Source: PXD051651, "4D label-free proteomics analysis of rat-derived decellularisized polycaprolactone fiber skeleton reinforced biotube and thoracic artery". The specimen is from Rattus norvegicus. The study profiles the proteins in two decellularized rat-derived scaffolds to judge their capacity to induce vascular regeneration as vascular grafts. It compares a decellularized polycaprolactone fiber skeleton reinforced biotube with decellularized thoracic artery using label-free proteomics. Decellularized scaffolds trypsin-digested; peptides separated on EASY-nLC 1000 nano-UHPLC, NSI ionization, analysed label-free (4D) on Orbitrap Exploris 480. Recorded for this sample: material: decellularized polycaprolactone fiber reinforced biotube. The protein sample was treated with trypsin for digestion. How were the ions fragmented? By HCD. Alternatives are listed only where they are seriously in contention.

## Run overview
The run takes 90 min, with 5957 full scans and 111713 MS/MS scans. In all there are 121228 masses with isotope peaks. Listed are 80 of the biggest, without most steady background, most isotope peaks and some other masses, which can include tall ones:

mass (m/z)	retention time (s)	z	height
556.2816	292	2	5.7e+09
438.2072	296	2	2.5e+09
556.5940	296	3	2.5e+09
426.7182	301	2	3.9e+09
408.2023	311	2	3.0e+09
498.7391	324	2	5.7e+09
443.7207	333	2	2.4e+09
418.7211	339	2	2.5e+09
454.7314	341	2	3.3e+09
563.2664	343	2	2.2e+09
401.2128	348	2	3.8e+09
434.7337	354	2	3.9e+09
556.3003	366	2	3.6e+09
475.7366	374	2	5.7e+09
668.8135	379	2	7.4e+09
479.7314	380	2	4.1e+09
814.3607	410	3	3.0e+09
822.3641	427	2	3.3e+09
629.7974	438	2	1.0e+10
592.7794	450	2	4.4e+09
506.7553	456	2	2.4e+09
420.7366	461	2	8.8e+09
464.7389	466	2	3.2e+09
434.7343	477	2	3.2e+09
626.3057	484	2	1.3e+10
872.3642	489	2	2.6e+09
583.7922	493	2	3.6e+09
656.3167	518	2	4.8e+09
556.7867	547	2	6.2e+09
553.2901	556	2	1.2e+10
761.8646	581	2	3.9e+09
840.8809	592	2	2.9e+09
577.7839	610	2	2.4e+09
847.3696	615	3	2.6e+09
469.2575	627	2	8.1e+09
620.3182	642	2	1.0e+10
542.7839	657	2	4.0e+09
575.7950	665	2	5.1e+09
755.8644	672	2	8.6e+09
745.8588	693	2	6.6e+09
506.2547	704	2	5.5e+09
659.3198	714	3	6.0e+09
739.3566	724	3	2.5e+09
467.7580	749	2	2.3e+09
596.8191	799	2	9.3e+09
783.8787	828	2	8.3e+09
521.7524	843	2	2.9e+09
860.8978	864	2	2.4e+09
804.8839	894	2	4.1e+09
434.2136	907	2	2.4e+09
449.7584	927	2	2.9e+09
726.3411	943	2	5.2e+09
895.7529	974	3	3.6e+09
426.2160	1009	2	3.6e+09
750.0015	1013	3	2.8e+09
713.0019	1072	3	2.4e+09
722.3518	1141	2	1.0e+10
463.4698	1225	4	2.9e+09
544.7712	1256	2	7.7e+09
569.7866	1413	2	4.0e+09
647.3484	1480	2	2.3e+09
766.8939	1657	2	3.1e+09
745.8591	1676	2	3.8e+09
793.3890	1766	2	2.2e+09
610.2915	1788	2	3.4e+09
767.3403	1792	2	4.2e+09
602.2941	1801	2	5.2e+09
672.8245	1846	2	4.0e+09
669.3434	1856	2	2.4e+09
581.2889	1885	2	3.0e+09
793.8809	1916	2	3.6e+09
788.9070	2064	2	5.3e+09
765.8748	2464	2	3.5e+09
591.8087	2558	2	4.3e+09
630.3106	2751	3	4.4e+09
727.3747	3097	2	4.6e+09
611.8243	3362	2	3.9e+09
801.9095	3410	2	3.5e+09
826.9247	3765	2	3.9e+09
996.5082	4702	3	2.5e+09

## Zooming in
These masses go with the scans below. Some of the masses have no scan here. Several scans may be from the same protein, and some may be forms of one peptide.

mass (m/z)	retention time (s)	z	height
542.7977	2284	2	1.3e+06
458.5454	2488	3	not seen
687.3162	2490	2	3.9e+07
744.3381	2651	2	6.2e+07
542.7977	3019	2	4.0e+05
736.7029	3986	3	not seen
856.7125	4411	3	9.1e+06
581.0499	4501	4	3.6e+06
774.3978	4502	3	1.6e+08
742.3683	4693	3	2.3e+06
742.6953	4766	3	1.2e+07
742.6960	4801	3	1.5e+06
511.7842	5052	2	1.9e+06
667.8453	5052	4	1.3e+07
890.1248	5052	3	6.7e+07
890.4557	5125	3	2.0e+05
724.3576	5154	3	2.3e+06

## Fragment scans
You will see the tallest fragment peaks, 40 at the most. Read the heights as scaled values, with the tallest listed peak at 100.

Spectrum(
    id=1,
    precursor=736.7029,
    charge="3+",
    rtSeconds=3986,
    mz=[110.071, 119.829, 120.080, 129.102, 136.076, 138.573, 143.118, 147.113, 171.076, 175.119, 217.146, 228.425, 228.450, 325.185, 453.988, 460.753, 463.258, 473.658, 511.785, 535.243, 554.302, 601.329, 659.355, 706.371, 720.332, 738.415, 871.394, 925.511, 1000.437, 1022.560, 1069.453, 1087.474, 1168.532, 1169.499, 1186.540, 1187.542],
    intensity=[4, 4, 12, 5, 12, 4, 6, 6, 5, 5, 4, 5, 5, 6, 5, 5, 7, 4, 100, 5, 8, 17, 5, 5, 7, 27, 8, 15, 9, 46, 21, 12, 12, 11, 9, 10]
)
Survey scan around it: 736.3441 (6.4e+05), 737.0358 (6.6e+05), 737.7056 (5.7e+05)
Peptide: YLDHNDLESVPPNLPESLR (90%)
Annotation: 110.071: imm. H, 136.076: imm. Y, 175.119: y1, 325.185: int PNL, 463.258: y8²⁺, 511.785: y9²⁺, 601.329: y5, 871.394: b7, 925.511: y8, 1000.437: b8, 1022.560: y9, 1069.453: b9-H2O, 1087.474: b9, 1168.532: b10-H2O, 1186.540: b10, 1187.542: b10+i

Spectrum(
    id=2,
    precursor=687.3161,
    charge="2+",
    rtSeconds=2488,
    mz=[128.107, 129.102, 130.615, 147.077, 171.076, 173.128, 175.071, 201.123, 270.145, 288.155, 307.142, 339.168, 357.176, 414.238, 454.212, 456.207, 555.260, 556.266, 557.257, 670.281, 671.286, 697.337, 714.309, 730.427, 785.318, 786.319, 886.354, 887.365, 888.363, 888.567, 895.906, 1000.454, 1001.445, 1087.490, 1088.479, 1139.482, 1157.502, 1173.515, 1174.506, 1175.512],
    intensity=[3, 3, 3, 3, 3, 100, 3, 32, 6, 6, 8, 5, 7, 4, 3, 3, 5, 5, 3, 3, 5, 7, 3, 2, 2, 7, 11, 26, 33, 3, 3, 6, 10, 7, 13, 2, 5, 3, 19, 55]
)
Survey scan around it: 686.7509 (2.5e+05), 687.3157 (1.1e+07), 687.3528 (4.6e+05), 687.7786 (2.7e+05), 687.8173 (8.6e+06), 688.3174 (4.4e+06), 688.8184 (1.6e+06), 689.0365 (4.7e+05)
Peptide: SISSITDDTFC[Carbamidomethyl]K (99%)
Annotation: 129.102: y1-H2O, 147.077: int SS-CO, 173.128: a2, 175.071: int SS, 201.123: b2, 270.145: b3-H2O, 288.155: b3, 307.142: y2, 357.176: b4-H2O, 454.212: y3, 555.260: y4, 670.281: y5, 785.318: y6, 886.354: y7, 1173.515: y10

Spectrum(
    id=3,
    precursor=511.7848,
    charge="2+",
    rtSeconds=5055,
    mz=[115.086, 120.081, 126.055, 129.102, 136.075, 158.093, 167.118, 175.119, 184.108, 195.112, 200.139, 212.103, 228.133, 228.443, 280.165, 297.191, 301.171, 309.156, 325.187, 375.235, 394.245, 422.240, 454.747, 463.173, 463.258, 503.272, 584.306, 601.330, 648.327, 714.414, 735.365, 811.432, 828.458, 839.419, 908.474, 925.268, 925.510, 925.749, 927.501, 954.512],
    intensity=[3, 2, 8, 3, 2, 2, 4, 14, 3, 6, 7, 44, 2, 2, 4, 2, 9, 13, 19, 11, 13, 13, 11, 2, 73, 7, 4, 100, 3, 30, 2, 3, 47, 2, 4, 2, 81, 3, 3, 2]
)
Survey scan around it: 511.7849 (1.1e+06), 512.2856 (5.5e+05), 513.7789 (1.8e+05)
Relative to scan 1, this peptide measures about 1185.53 Da lighter. The peaks in common include scan 1's y1, y5, y8 and y8²⁺.
Peptide: PPNLPESLR (99%)
Annotation: 158.093: y1-NH3, 167.118: a2, 175.119: y1, 184.108: int PN-CO, 195.112: b2, 200.139: int NL-CO, 212.103: int PN, 228.133: int NL, 301.171: y5²⁺, 309.156: b3, 325.187: int PNL, 375.235: y3, 394.245: a4, 422.240: b4, 454.747: y8-NH3²⁺, 463.258: y8²⁺, 503.272: precursor-NH3²⁺, 584.306: y5-NH3, 601.330: y5, 714.414: y6, 735.365: b7, 811.432: y7-NH3, 828.458: y7, 925.510: y8

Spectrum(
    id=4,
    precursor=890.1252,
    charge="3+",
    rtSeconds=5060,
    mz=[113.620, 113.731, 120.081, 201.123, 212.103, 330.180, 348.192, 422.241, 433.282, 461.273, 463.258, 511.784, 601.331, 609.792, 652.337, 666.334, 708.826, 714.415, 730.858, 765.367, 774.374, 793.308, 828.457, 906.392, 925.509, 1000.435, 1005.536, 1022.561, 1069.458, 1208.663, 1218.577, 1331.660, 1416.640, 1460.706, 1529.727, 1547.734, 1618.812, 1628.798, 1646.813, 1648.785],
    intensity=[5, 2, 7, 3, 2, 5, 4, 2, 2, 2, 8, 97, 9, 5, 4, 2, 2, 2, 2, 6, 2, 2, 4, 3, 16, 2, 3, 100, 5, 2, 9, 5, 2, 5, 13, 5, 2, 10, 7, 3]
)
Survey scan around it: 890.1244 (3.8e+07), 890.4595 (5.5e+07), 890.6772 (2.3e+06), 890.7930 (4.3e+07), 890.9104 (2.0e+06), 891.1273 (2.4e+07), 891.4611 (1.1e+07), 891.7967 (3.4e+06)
Compared with scan 1, the neutral mass is about 460.27 Da heavier. Shared peaks include that scan's y5, y8, y8²⁺, y9 and y9²⁺. Shifted by that mass: that scan's b7 to 1331.660 (b11 here), b8 to 1460.706 (b12 here), b9 to 1547.734 (b13 here), b10 to 1646.813 (b14 here).
Peptide: LSFLYLDHNDLESVPPNLPESLR (99%)
Annotation: 120.081: imm. F, 201.123: b2, 212.103: int PN, 330.180: b3-H2O, 348.192: b3, 422.241: int PPNL, 433.282: a4, 461.273: b4, 463.258: y8²⁺, 511.784: y9²⁺, 601.331: y5, 609.792: b10²⁺, 666.334: b11²⁺, 714.415: y6, 730.858: b12²⁺, 765.367: b13-H2O²⁺, 774.374: b13²⁺, 828.457: y7, 925.509: y8, 1005.536: y9-NH3, 1022.561: y9, 1208.663: y11, 1218.577: b10, 1331.660: b11, 1460.706: b12, 1529.727: b13-H2O, 1547.734: b13, 1618.812: a14, 1628.798: b14-H2O, 1646.813: b14

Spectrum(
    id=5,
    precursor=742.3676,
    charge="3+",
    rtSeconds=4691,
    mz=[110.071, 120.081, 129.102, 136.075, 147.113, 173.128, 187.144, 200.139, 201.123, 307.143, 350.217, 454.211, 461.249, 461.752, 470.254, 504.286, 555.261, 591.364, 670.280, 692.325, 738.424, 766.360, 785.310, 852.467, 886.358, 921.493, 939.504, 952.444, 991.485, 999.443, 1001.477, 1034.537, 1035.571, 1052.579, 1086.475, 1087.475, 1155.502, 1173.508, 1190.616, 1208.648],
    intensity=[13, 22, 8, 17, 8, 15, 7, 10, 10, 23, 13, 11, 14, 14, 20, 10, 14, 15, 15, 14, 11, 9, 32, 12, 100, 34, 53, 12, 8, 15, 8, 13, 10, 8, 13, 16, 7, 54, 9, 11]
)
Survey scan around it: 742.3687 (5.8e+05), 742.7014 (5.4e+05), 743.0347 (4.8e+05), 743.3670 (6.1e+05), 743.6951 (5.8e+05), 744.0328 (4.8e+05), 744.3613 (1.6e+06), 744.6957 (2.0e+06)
Relative to scan 2, this peptide measures about 851.46 Da heavier. The peaks in common include scan 2's y2, y3, y4, y5, y6, y7 and y10. Moved by the same mass: scan 2's b2 to 1052.579 (b9 here).
Peptide: VIHLQFNSISSITDDTFC[Carbamidomethyl]K (99%)
Annotation: 110.071: imm. H, 120.081: imm. F, 129.102: y1-H2O, 147.113: y1, 173.128: int SI-CO, 201.123: int SI, 307.143: y2, 350.217: b3, 454.211: y3, 461.249: b8-H2O²⁺, 461.752: b8-H2O²⁺+i, 470.254: b8²⁺, 555.261: y4, 591.364: b5, 670.280: y5, 738.424: b6, 785.310: y6, 852.467: b7, 886.358: y7, 921.493: b8-H2O, 939.504: b8, 999.443: y8, 1035.571: b9-NH3, 1052.579: b9, 1086.475: y9, 1087.475: y9+i, 1155.502: y10-H2O, 1173.508: y10, 1208.648: b11-H2O

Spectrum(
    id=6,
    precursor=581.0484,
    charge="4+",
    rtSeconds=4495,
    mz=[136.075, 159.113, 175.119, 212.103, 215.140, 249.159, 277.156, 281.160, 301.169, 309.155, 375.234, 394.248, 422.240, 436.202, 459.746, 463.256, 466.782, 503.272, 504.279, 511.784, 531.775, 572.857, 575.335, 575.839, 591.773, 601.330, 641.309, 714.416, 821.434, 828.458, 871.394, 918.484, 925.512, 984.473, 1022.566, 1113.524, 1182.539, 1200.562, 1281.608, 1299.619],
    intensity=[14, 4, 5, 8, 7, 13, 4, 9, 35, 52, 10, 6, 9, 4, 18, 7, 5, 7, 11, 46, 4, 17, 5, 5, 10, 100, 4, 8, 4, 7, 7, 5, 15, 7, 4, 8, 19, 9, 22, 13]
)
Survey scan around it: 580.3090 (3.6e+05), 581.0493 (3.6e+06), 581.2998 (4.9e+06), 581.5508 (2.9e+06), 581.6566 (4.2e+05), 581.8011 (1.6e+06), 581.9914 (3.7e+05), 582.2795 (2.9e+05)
Against scan 1, the neutral mass is about 113.08 Da heavier. The peaks in common include scan 1's y1, y5, y8, y8²⁺, y9 and y9²⁺. Shifted by that mass: that scan's b7 to 984.473 (b8 here), b8 to 1113.524 (b9 here), b9 to 1200.562 (b10 here), b10 to 1299.619 (b11 here).
Peptide: LYLDHNDLESVPPNLPESLR (99%)
Annotation: 136.075: imm. Y, 175.119: y1, 212.103: int PN, 249.159: a2, 277.156: b2, 301.169: y5²⁺, 309.155: int PPN, 375.234: y3, 422.240: int PPNL, 436.202: b7²⁺, 463.256: y8²⁺, 503.272: y9-NH3²⁺, 504.279: y4, 511.784: y9²⁺, 591.773: b10-H2O²⁺, 601.330: y5, 641.309: b11-H2O²⁺, 714.416: y6, 828.458: y7, 871.394: b7, 925.512: y8, 984.473: b8, 1022.566: y9, 1113.524: b9, 1182.539: b10-H2O, 1200.562: b10, 1281.608: b11-H2O, 1299.619: b11

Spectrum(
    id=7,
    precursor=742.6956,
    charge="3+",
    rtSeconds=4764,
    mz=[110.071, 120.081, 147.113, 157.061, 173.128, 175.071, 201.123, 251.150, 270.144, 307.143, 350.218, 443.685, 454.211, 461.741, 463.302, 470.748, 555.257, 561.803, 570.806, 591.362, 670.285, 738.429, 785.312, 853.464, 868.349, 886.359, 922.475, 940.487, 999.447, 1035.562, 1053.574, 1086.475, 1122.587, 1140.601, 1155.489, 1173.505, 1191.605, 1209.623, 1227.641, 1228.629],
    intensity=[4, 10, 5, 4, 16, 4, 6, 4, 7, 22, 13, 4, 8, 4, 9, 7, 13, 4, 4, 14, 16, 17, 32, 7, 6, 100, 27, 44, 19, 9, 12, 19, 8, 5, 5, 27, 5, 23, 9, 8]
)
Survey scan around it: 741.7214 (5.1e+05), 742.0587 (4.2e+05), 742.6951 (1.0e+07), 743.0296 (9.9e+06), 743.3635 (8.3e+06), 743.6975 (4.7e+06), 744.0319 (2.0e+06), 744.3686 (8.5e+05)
Compared with scan 5, the neutral mass is about 0.98 Da heavier. Recurring here: scan 5's y3, y4, y5, y6, y7, y8, y9 and y10. Shifted by that mass, divided by the ion's charge: scan 5's b7 to 853.464, b8 to 940.487, b8²⁺ to 470.748, b9 to 1053.574.
Peptide: VIHLQFN[Deamidated]SISSITDDTFC[Carbamidomethyl]K (98%)
Annotation: 110.071: imm. H, 120.081: imm. F, 147.113: y1, 157.061: int SS-H2O, 173.128: int SI-CO, 175.071: int SS, 201.123: int SI, 251.150: int IH, 307.143: y2, 350.218: b3, 443.685: y7²⁺, 454.211: y3, 461.741: b8-H2O²⁺, 463.302: b4, 470.748: b8²⁺, 555.257: y4, 561.803: b10-H2O²⁺, 570.806: b10²⁺, 591.362: b5, 670.285: y5, 738.429: b6, 785.312: y6, 853.464: b7, 868.349: y7-H2O, 886.359: y7, 922.475: b8-H2O, 940.487: b8, 999.447: y8, 1035.562: b9-H2O, 1053.574: b9, 1086.475: y9, 1122.587: b10-H2O, 1140.601: b10, 1155.489: y10-H2O, 1173.505: y10, 1209.623: b11-H2O, 1227.641: b11

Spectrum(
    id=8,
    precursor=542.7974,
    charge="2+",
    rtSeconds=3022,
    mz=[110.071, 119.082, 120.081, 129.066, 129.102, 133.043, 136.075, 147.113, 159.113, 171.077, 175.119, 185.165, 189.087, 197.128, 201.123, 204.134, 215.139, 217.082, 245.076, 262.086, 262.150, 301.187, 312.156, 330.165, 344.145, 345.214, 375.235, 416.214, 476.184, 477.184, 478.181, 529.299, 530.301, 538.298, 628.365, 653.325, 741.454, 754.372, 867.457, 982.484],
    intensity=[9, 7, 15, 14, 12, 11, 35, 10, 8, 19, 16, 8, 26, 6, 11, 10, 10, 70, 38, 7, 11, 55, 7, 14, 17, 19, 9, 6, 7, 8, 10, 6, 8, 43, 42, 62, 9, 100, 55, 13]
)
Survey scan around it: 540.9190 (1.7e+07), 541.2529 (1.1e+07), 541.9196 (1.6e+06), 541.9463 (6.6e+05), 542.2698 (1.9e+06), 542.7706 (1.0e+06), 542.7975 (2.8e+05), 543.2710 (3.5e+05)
Peptide: DEVIPSVPTK (98%)
Annotation: 129.102: y1-H2O, 147.113: y1, 217.082: a2, 245.076: b2, 344.145: b3, 345.214: y3, 628.365: y6, 741.454: y7
Another precursor seems to contribute: TDLTDYLSR (2+, m/z 542.27): 175.119: y1, 262.150: y2, 330.165: b3, 375.235: y3, 538.298: y4, 653.325: y5, 754.372: y6, 867.457: y7, 982.484: y8

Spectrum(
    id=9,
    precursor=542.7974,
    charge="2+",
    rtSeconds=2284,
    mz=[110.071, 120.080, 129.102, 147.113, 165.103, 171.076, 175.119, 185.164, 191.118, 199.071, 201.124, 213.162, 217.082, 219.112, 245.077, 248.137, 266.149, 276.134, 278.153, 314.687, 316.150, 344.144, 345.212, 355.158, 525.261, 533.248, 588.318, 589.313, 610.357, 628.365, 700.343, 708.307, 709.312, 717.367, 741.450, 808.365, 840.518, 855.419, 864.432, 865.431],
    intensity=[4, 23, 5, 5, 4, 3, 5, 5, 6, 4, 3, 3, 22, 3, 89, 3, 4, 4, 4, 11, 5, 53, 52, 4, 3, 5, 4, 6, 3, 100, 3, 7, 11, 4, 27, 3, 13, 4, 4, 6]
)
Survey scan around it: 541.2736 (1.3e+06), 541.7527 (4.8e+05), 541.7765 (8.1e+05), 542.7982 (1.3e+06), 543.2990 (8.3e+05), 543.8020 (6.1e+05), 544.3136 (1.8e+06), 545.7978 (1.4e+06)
The same precursor as scan 8, but 12 min earlier. The peaks in common include scan 8's b2, b3, y1, y3, y6 and y7.
Peptide: DEVIPSVPTK (99%)
Annotation: 129.102: y1-H2O, 147.113: y1, 217.082: a2, 245.077: b2, 314.687: y6²⁺, 316.150: a3, 344.144: b3, 345.212: y3, 610.357: y6-H2O, 628.365: y6, 741.450: y7, 840.518: y8

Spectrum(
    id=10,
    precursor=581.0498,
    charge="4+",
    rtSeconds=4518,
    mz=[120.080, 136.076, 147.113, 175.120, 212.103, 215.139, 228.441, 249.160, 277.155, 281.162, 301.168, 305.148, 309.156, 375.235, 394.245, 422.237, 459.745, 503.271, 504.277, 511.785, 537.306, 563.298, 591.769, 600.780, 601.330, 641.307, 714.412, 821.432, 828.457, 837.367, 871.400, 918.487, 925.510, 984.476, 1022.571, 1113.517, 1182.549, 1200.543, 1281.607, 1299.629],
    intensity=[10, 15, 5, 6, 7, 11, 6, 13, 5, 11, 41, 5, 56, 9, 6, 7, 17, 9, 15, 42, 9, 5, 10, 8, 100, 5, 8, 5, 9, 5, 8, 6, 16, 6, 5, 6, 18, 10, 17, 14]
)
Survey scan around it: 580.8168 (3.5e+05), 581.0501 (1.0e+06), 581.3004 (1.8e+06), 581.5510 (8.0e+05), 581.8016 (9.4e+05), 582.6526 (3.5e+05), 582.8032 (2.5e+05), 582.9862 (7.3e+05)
Same precursor as scan 6 and at about the same time. The peaks in common include scan 6's y4, y5, y5²⁺, y6, y7, y8, y9 and y9²⁺.
Peptide: LYLDHNDLESVPPNLPESLR (99%)
Annotation: 136.076: imm. Y, 175.120: y1, 212.103: int PN, 249.160: a2, 277.155: b2, 301.168: y5²⁺, 309.156: int PPN, 375.235: y3, 422.237: int PPNL, 503.271: y9-NH3²⁺, 504.277: y4, 511.785: y9²⁺, 591.769: b10-H2O²⁺, 600.780: b10²⁺, 601.330: y5, 641.307: b11-H2O²⁺, 714.412: y6, 828.457: y7, 871.400: b7, 925.510: y8, 984.476: b8, 1022.571: y9, 1113.517: b9, 1182.549: b10-H2O, 1200.543: b10, 1281.607: b11-H2O, 1299.629: b11

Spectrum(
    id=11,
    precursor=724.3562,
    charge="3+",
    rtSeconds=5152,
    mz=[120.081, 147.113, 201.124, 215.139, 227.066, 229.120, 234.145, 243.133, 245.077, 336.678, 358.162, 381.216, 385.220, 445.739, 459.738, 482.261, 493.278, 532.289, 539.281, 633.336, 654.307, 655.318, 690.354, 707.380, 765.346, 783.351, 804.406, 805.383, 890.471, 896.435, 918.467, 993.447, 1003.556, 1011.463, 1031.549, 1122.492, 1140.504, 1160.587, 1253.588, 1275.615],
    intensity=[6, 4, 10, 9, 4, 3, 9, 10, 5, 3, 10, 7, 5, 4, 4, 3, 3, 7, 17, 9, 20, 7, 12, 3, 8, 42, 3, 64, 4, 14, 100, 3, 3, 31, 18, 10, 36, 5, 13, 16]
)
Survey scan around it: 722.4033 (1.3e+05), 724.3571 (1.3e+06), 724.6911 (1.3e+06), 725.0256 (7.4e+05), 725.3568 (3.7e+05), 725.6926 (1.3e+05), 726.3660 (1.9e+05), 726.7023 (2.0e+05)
Peptide: RLDFTGN[Deamidated]LIEDIEDGTFSK (99%)
Annotation: 120.081: imm. F, 147.113: y1, 201.124: int LD-CO, 215.139: int IE-CO, 227.066: int ED-H2O, 229.120: int LD, 234.145: y2, 243.133: int IE, 245.077: int ED, 336.678: b6-H2O²⁺, 358.162: int IED, 381.216: y3, 385.220: b3, 459.738: b8²⁺, 482.261: y4, 532.289: b4, 539.281: y5, 633.336: b5, 654.307: y6, 690.354: b6, 765.346: y7-H2O, 783.351: y7, 805.383: b7, 890.471: a8, 896.435: y8, 918.467: b8, 993.447: y9-H2O, 1003.556: a9, 1011.463: y9, 1031.549: b9, 1122.492: y10-H2O, 1140.504: y10, 1160.587: b10, 1253.588: y11, 1275.615: b11

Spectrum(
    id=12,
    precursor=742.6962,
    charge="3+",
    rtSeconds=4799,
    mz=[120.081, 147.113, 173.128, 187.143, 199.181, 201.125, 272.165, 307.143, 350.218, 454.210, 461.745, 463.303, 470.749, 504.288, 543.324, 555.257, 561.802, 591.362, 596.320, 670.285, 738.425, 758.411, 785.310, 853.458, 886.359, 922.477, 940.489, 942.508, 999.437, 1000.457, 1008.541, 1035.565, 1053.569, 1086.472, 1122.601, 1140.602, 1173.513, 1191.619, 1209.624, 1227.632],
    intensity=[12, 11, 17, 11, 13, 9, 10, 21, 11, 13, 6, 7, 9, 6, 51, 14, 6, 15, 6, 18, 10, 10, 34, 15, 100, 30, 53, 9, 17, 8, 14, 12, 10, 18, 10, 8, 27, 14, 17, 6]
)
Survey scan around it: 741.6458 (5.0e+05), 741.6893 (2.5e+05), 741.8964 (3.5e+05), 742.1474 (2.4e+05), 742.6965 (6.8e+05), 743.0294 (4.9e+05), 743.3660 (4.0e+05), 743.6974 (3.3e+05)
Same precursor as scan 7. Shared peaks include that scan's y3, y4, y5, y6, y7, y8, y9 and y10.
Peptide: VIHLQFN[Deamidated]SISSITDDTFC[Carbamidomethyl]K (99%)
Annotation: 120.081: imm. F, 147.113: y1, 307.143: y2, 350.218: b3, 454.210: y3, 461.745: b8-H2O²⁺, 463.303: b4, 470.749: b8²⁺, 555.257: y4, 561.802: b10-H2O²⁺, 591.362: b5, 670.285: y5, 738.425: b6, 785.310: y6, 853.458: b7, 886.359: y7, 922.477: b8-H2O, 940.489: b8, 999.437: y8, 1035.565: b9-H2O, 1053.569: b9, 1086.472: y9, 1122.601: b10-H2O, 1140.602: b10, 1173.513: y10, 1209.624: b11-H2O, 1227.632: b11

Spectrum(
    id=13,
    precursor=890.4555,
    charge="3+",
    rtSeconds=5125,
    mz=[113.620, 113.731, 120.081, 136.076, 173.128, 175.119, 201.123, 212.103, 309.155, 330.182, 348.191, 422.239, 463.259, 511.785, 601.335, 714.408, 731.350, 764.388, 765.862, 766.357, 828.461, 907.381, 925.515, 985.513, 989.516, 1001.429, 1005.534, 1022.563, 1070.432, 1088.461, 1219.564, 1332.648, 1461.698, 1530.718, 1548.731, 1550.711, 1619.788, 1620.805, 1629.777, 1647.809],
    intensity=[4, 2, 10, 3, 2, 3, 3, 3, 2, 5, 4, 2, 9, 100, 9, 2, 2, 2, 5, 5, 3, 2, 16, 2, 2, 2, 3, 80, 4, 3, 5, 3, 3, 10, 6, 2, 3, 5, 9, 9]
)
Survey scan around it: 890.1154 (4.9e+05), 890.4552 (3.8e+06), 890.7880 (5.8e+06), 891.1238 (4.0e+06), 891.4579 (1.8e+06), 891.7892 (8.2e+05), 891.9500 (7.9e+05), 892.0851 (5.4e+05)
Against scan 4, this peptide measures about 0.99 Da heavier. Recurring here: that scan's b3, y5, y6, y7, y8, y8²⁺, y9 and y9²⁺. Shifted by that mass, divided by the ion's charge: that scan's b10 to 1219.564, b11 to 1332.648, b12 to 1461.698, b12²⁺ to 731.350, b13 to 1548.731.
Peptide: LSFLYLDHN[Deamidated]DLESVPPNLPESLR (95%)
Annotation: 120.081: imm. F, 136.076: imm. Y, 173.128: a2, 175.119: y1, 201.123: b2, 212.103: int PN, 309.155: int PPN, 330.182: b3-H2O, 348.191: b3, 422.239: int PPNL, 463.259: y8²⁺, 511.785: y9²⁺, 601.335: y5, 714.408: y6, 731.350: b12²⁺, 765.862: b13-H2O²⁺, 766.357: b13-NH3²⁺, 828.461: y7, 925.515: y8, 989.516: b8, 1005.534: y9-NH3, 1022.563: y9, 1219.564: b10, 1332.648: b11, 1461.698: b12, 1530.718: b13-H2O, 1548.731: b13, 1619.788: a14, 1620.805: a14+i, 1629.777: b14-H2O, 1647.809: b14

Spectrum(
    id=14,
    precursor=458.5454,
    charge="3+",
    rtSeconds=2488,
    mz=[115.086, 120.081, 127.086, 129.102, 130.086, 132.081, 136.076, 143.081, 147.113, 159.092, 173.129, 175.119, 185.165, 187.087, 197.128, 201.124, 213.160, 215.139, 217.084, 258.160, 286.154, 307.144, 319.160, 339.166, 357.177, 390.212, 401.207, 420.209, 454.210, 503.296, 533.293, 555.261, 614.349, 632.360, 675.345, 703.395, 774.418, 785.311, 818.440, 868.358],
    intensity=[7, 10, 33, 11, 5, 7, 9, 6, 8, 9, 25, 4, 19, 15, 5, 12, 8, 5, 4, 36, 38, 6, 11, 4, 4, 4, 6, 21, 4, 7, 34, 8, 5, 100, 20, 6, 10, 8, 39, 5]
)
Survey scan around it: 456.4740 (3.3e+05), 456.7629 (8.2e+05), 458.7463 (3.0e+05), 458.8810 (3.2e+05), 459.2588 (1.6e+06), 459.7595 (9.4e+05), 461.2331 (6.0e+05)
The same neutral mass as scan 2, at another charge and at about the same time. Recurring here: that scan's b2, y2, y3, y4 and y6.
Peptide: SISSITDDTFC[Carbamidomethyl]K (95%)
Annotation: 120.081: imm. F, 129.102: y1-H2O, 130.086: y1-NH3, 147.113: y1, 173.129: a2, 201.124: b2, 307.144: y2, 357.177: b4-H2O, 454.210: y3, 555.261: y4, 785.311: y6, 868.358: y7-H2O

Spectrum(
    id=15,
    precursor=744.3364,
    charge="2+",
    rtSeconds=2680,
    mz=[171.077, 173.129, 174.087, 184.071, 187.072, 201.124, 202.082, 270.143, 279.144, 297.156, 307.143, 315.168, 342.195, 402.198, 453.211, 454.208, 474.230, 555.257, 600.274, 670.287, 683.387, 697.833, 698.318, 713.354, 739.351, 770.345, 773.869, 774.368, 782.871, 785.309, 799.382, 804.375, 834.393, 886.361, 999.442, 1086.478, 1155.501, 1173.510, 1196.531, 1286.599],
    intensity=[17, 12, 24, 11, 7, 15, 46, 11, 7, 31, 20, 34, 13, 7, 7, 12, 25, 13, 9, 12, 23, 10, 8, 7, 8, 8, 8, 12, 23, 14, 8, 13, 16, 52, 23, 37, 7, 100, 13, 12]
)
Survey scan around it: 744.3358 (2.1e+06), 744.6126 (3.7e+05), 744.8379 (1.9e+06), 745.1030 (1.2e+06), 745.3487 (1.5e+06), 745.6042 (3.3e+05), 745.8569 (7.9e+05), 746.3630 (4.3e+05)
Compared with scan 2, the neutral mass is about 114.04 Da heavier. Shared peaks include that scan's y2, y3, y4, y5, y6, y7 and y10. Moved by the same mass: scan 2's b2 to 315.168 (b3 here), b3 to 402.198 (b4 here).
Peptide: NSISSITDDTFC[Carbamidomethyl]K (99%)
Annotation: 173.129: int SI-CO, 174.087: a2, 184.071: b2-H2O, 201.124: int SI, 202.082: b2, 297.156: b3-H2O, 307.143: y2, 315.168: b3, 402.198: b4, 454.208: y3, 555.257: y4, 670.287: y5, 785.309: y6, 886.361: y7, 999.442: y8, 1086.478: y9, 1155.501: y10-H2O, 1173.510: y10, 1286.599: y11

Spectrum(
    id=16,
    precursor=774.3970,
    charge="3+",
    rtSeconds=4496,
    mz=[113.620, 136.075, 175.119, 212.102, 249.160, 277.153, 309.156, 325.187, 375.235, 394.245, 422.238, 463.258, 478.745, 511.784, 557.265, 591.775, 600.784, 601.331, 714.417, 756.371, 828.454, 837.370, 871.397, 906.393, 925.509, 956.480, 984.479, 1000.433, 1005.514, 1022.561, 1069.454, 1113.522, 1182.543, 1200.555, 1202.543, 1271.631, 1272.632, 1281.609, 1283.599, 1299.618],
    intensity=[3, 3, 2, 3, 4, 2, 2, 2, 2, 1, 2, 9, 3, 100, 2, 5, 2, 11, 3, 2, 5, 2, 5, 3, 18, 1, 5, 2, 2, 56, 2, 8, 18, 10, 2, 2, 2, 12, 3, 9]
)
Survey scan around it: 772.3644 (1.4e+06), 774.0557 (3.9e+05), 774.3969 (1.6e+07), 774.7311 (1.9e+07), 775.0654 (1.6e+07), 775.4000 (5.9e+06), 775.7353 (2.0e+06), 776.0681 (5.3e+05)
The same neutral mass as scan 10, in a different charge state and at about the same time. The peaks in common include scan 10's y1, y3, y5, y6, y7, y8, y9 and y9²⁺.
Peptide: LYLDHNDLESVPPNLPESLR (99%)
Annotation: 136.075: imm. Y, 175.119: y1, 212.102: int PN, 249.160: a2, 277.153: b2, 309.156: int PPN, 325.187: int PNL, 375.235: y3, 422.238: int PPNL, 463.258: y8²⁺, 511.784: y9²⁺, 557.265: b9²⁺, 591.775: b10-H2O²⁺, 600.784: b10²⁺, 601.331: y5, 714.417: y6, 756.371: b6, 828.454: y7, 871.397: b7, 925.509: y8, 956.480: a8, 984.479: b8, 1022.561: y9, 1113.522: b9, 1182.543: b10-H2O, 1200.555: b10, 1271.631: a11, 1272.632: a11+i, 1281.609: b11-H2O, 1299.618: b11

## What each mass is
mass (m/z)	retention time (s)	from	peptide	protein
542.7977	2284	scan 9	DEVIPSVPTK	Ogn
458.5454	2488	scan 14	SISSITDDTFC[Carbamidomethyl]K	Ogn
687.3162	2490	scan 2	SISSITDDTFC[Carbamidomethyl]K	Ogn
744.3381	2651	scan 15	NSISSITDDTFC[Carbamidomethyl]K	Ogn
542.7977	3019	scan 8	DEVIPSVPTK	Ogn
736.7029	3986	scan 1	YLDHNDLESVPPNLPESLR	Ogn
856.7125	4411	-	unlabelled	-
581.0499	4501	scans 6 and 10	LYLDHNDLESVPPNLPESLR	Ogn
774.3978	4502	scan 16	LYLDHNDLESVPPNLPESLR	Ogn
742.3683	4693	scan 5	VIHLQFNSISSITDDTFC[Carbamidomethyl]K	Ogn
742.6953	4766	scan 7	VIHLQFN[Deamidated]SISSITDDTFC[Carbamidomethyl]K	Ogn
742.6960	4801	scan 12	VIHLQFN[Deamidated]SISSITDDTFC[Carbamidomethyl]K	Ogn
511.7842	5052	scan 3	PPNLPESLR	Ogn
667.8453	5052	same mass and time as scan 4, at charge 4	LSFLYLDHNDLESVPPNLPESLR	Ogn
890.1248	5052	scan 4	LSFLYLDHNDLESVPPNLPESLR	Ogn
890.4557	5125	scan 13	LSFLYLDHN[Deamidated]DLESVPPNLPESLR	Ogn
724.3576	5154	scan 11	RLDFTGN[Deamidated]LIEDIEDGTFSK	Ogn

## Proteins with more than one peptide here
- Scans 1, 2, 3, 4, 5, 6, 7, 8, 9, 10, 11, 12, 13, 14, 15 and 16: 9 peptides of Mimecan (Ogn, A6J6V8). These scans cover residues 76-85, 147-165 and 215-256 of its 298 residues.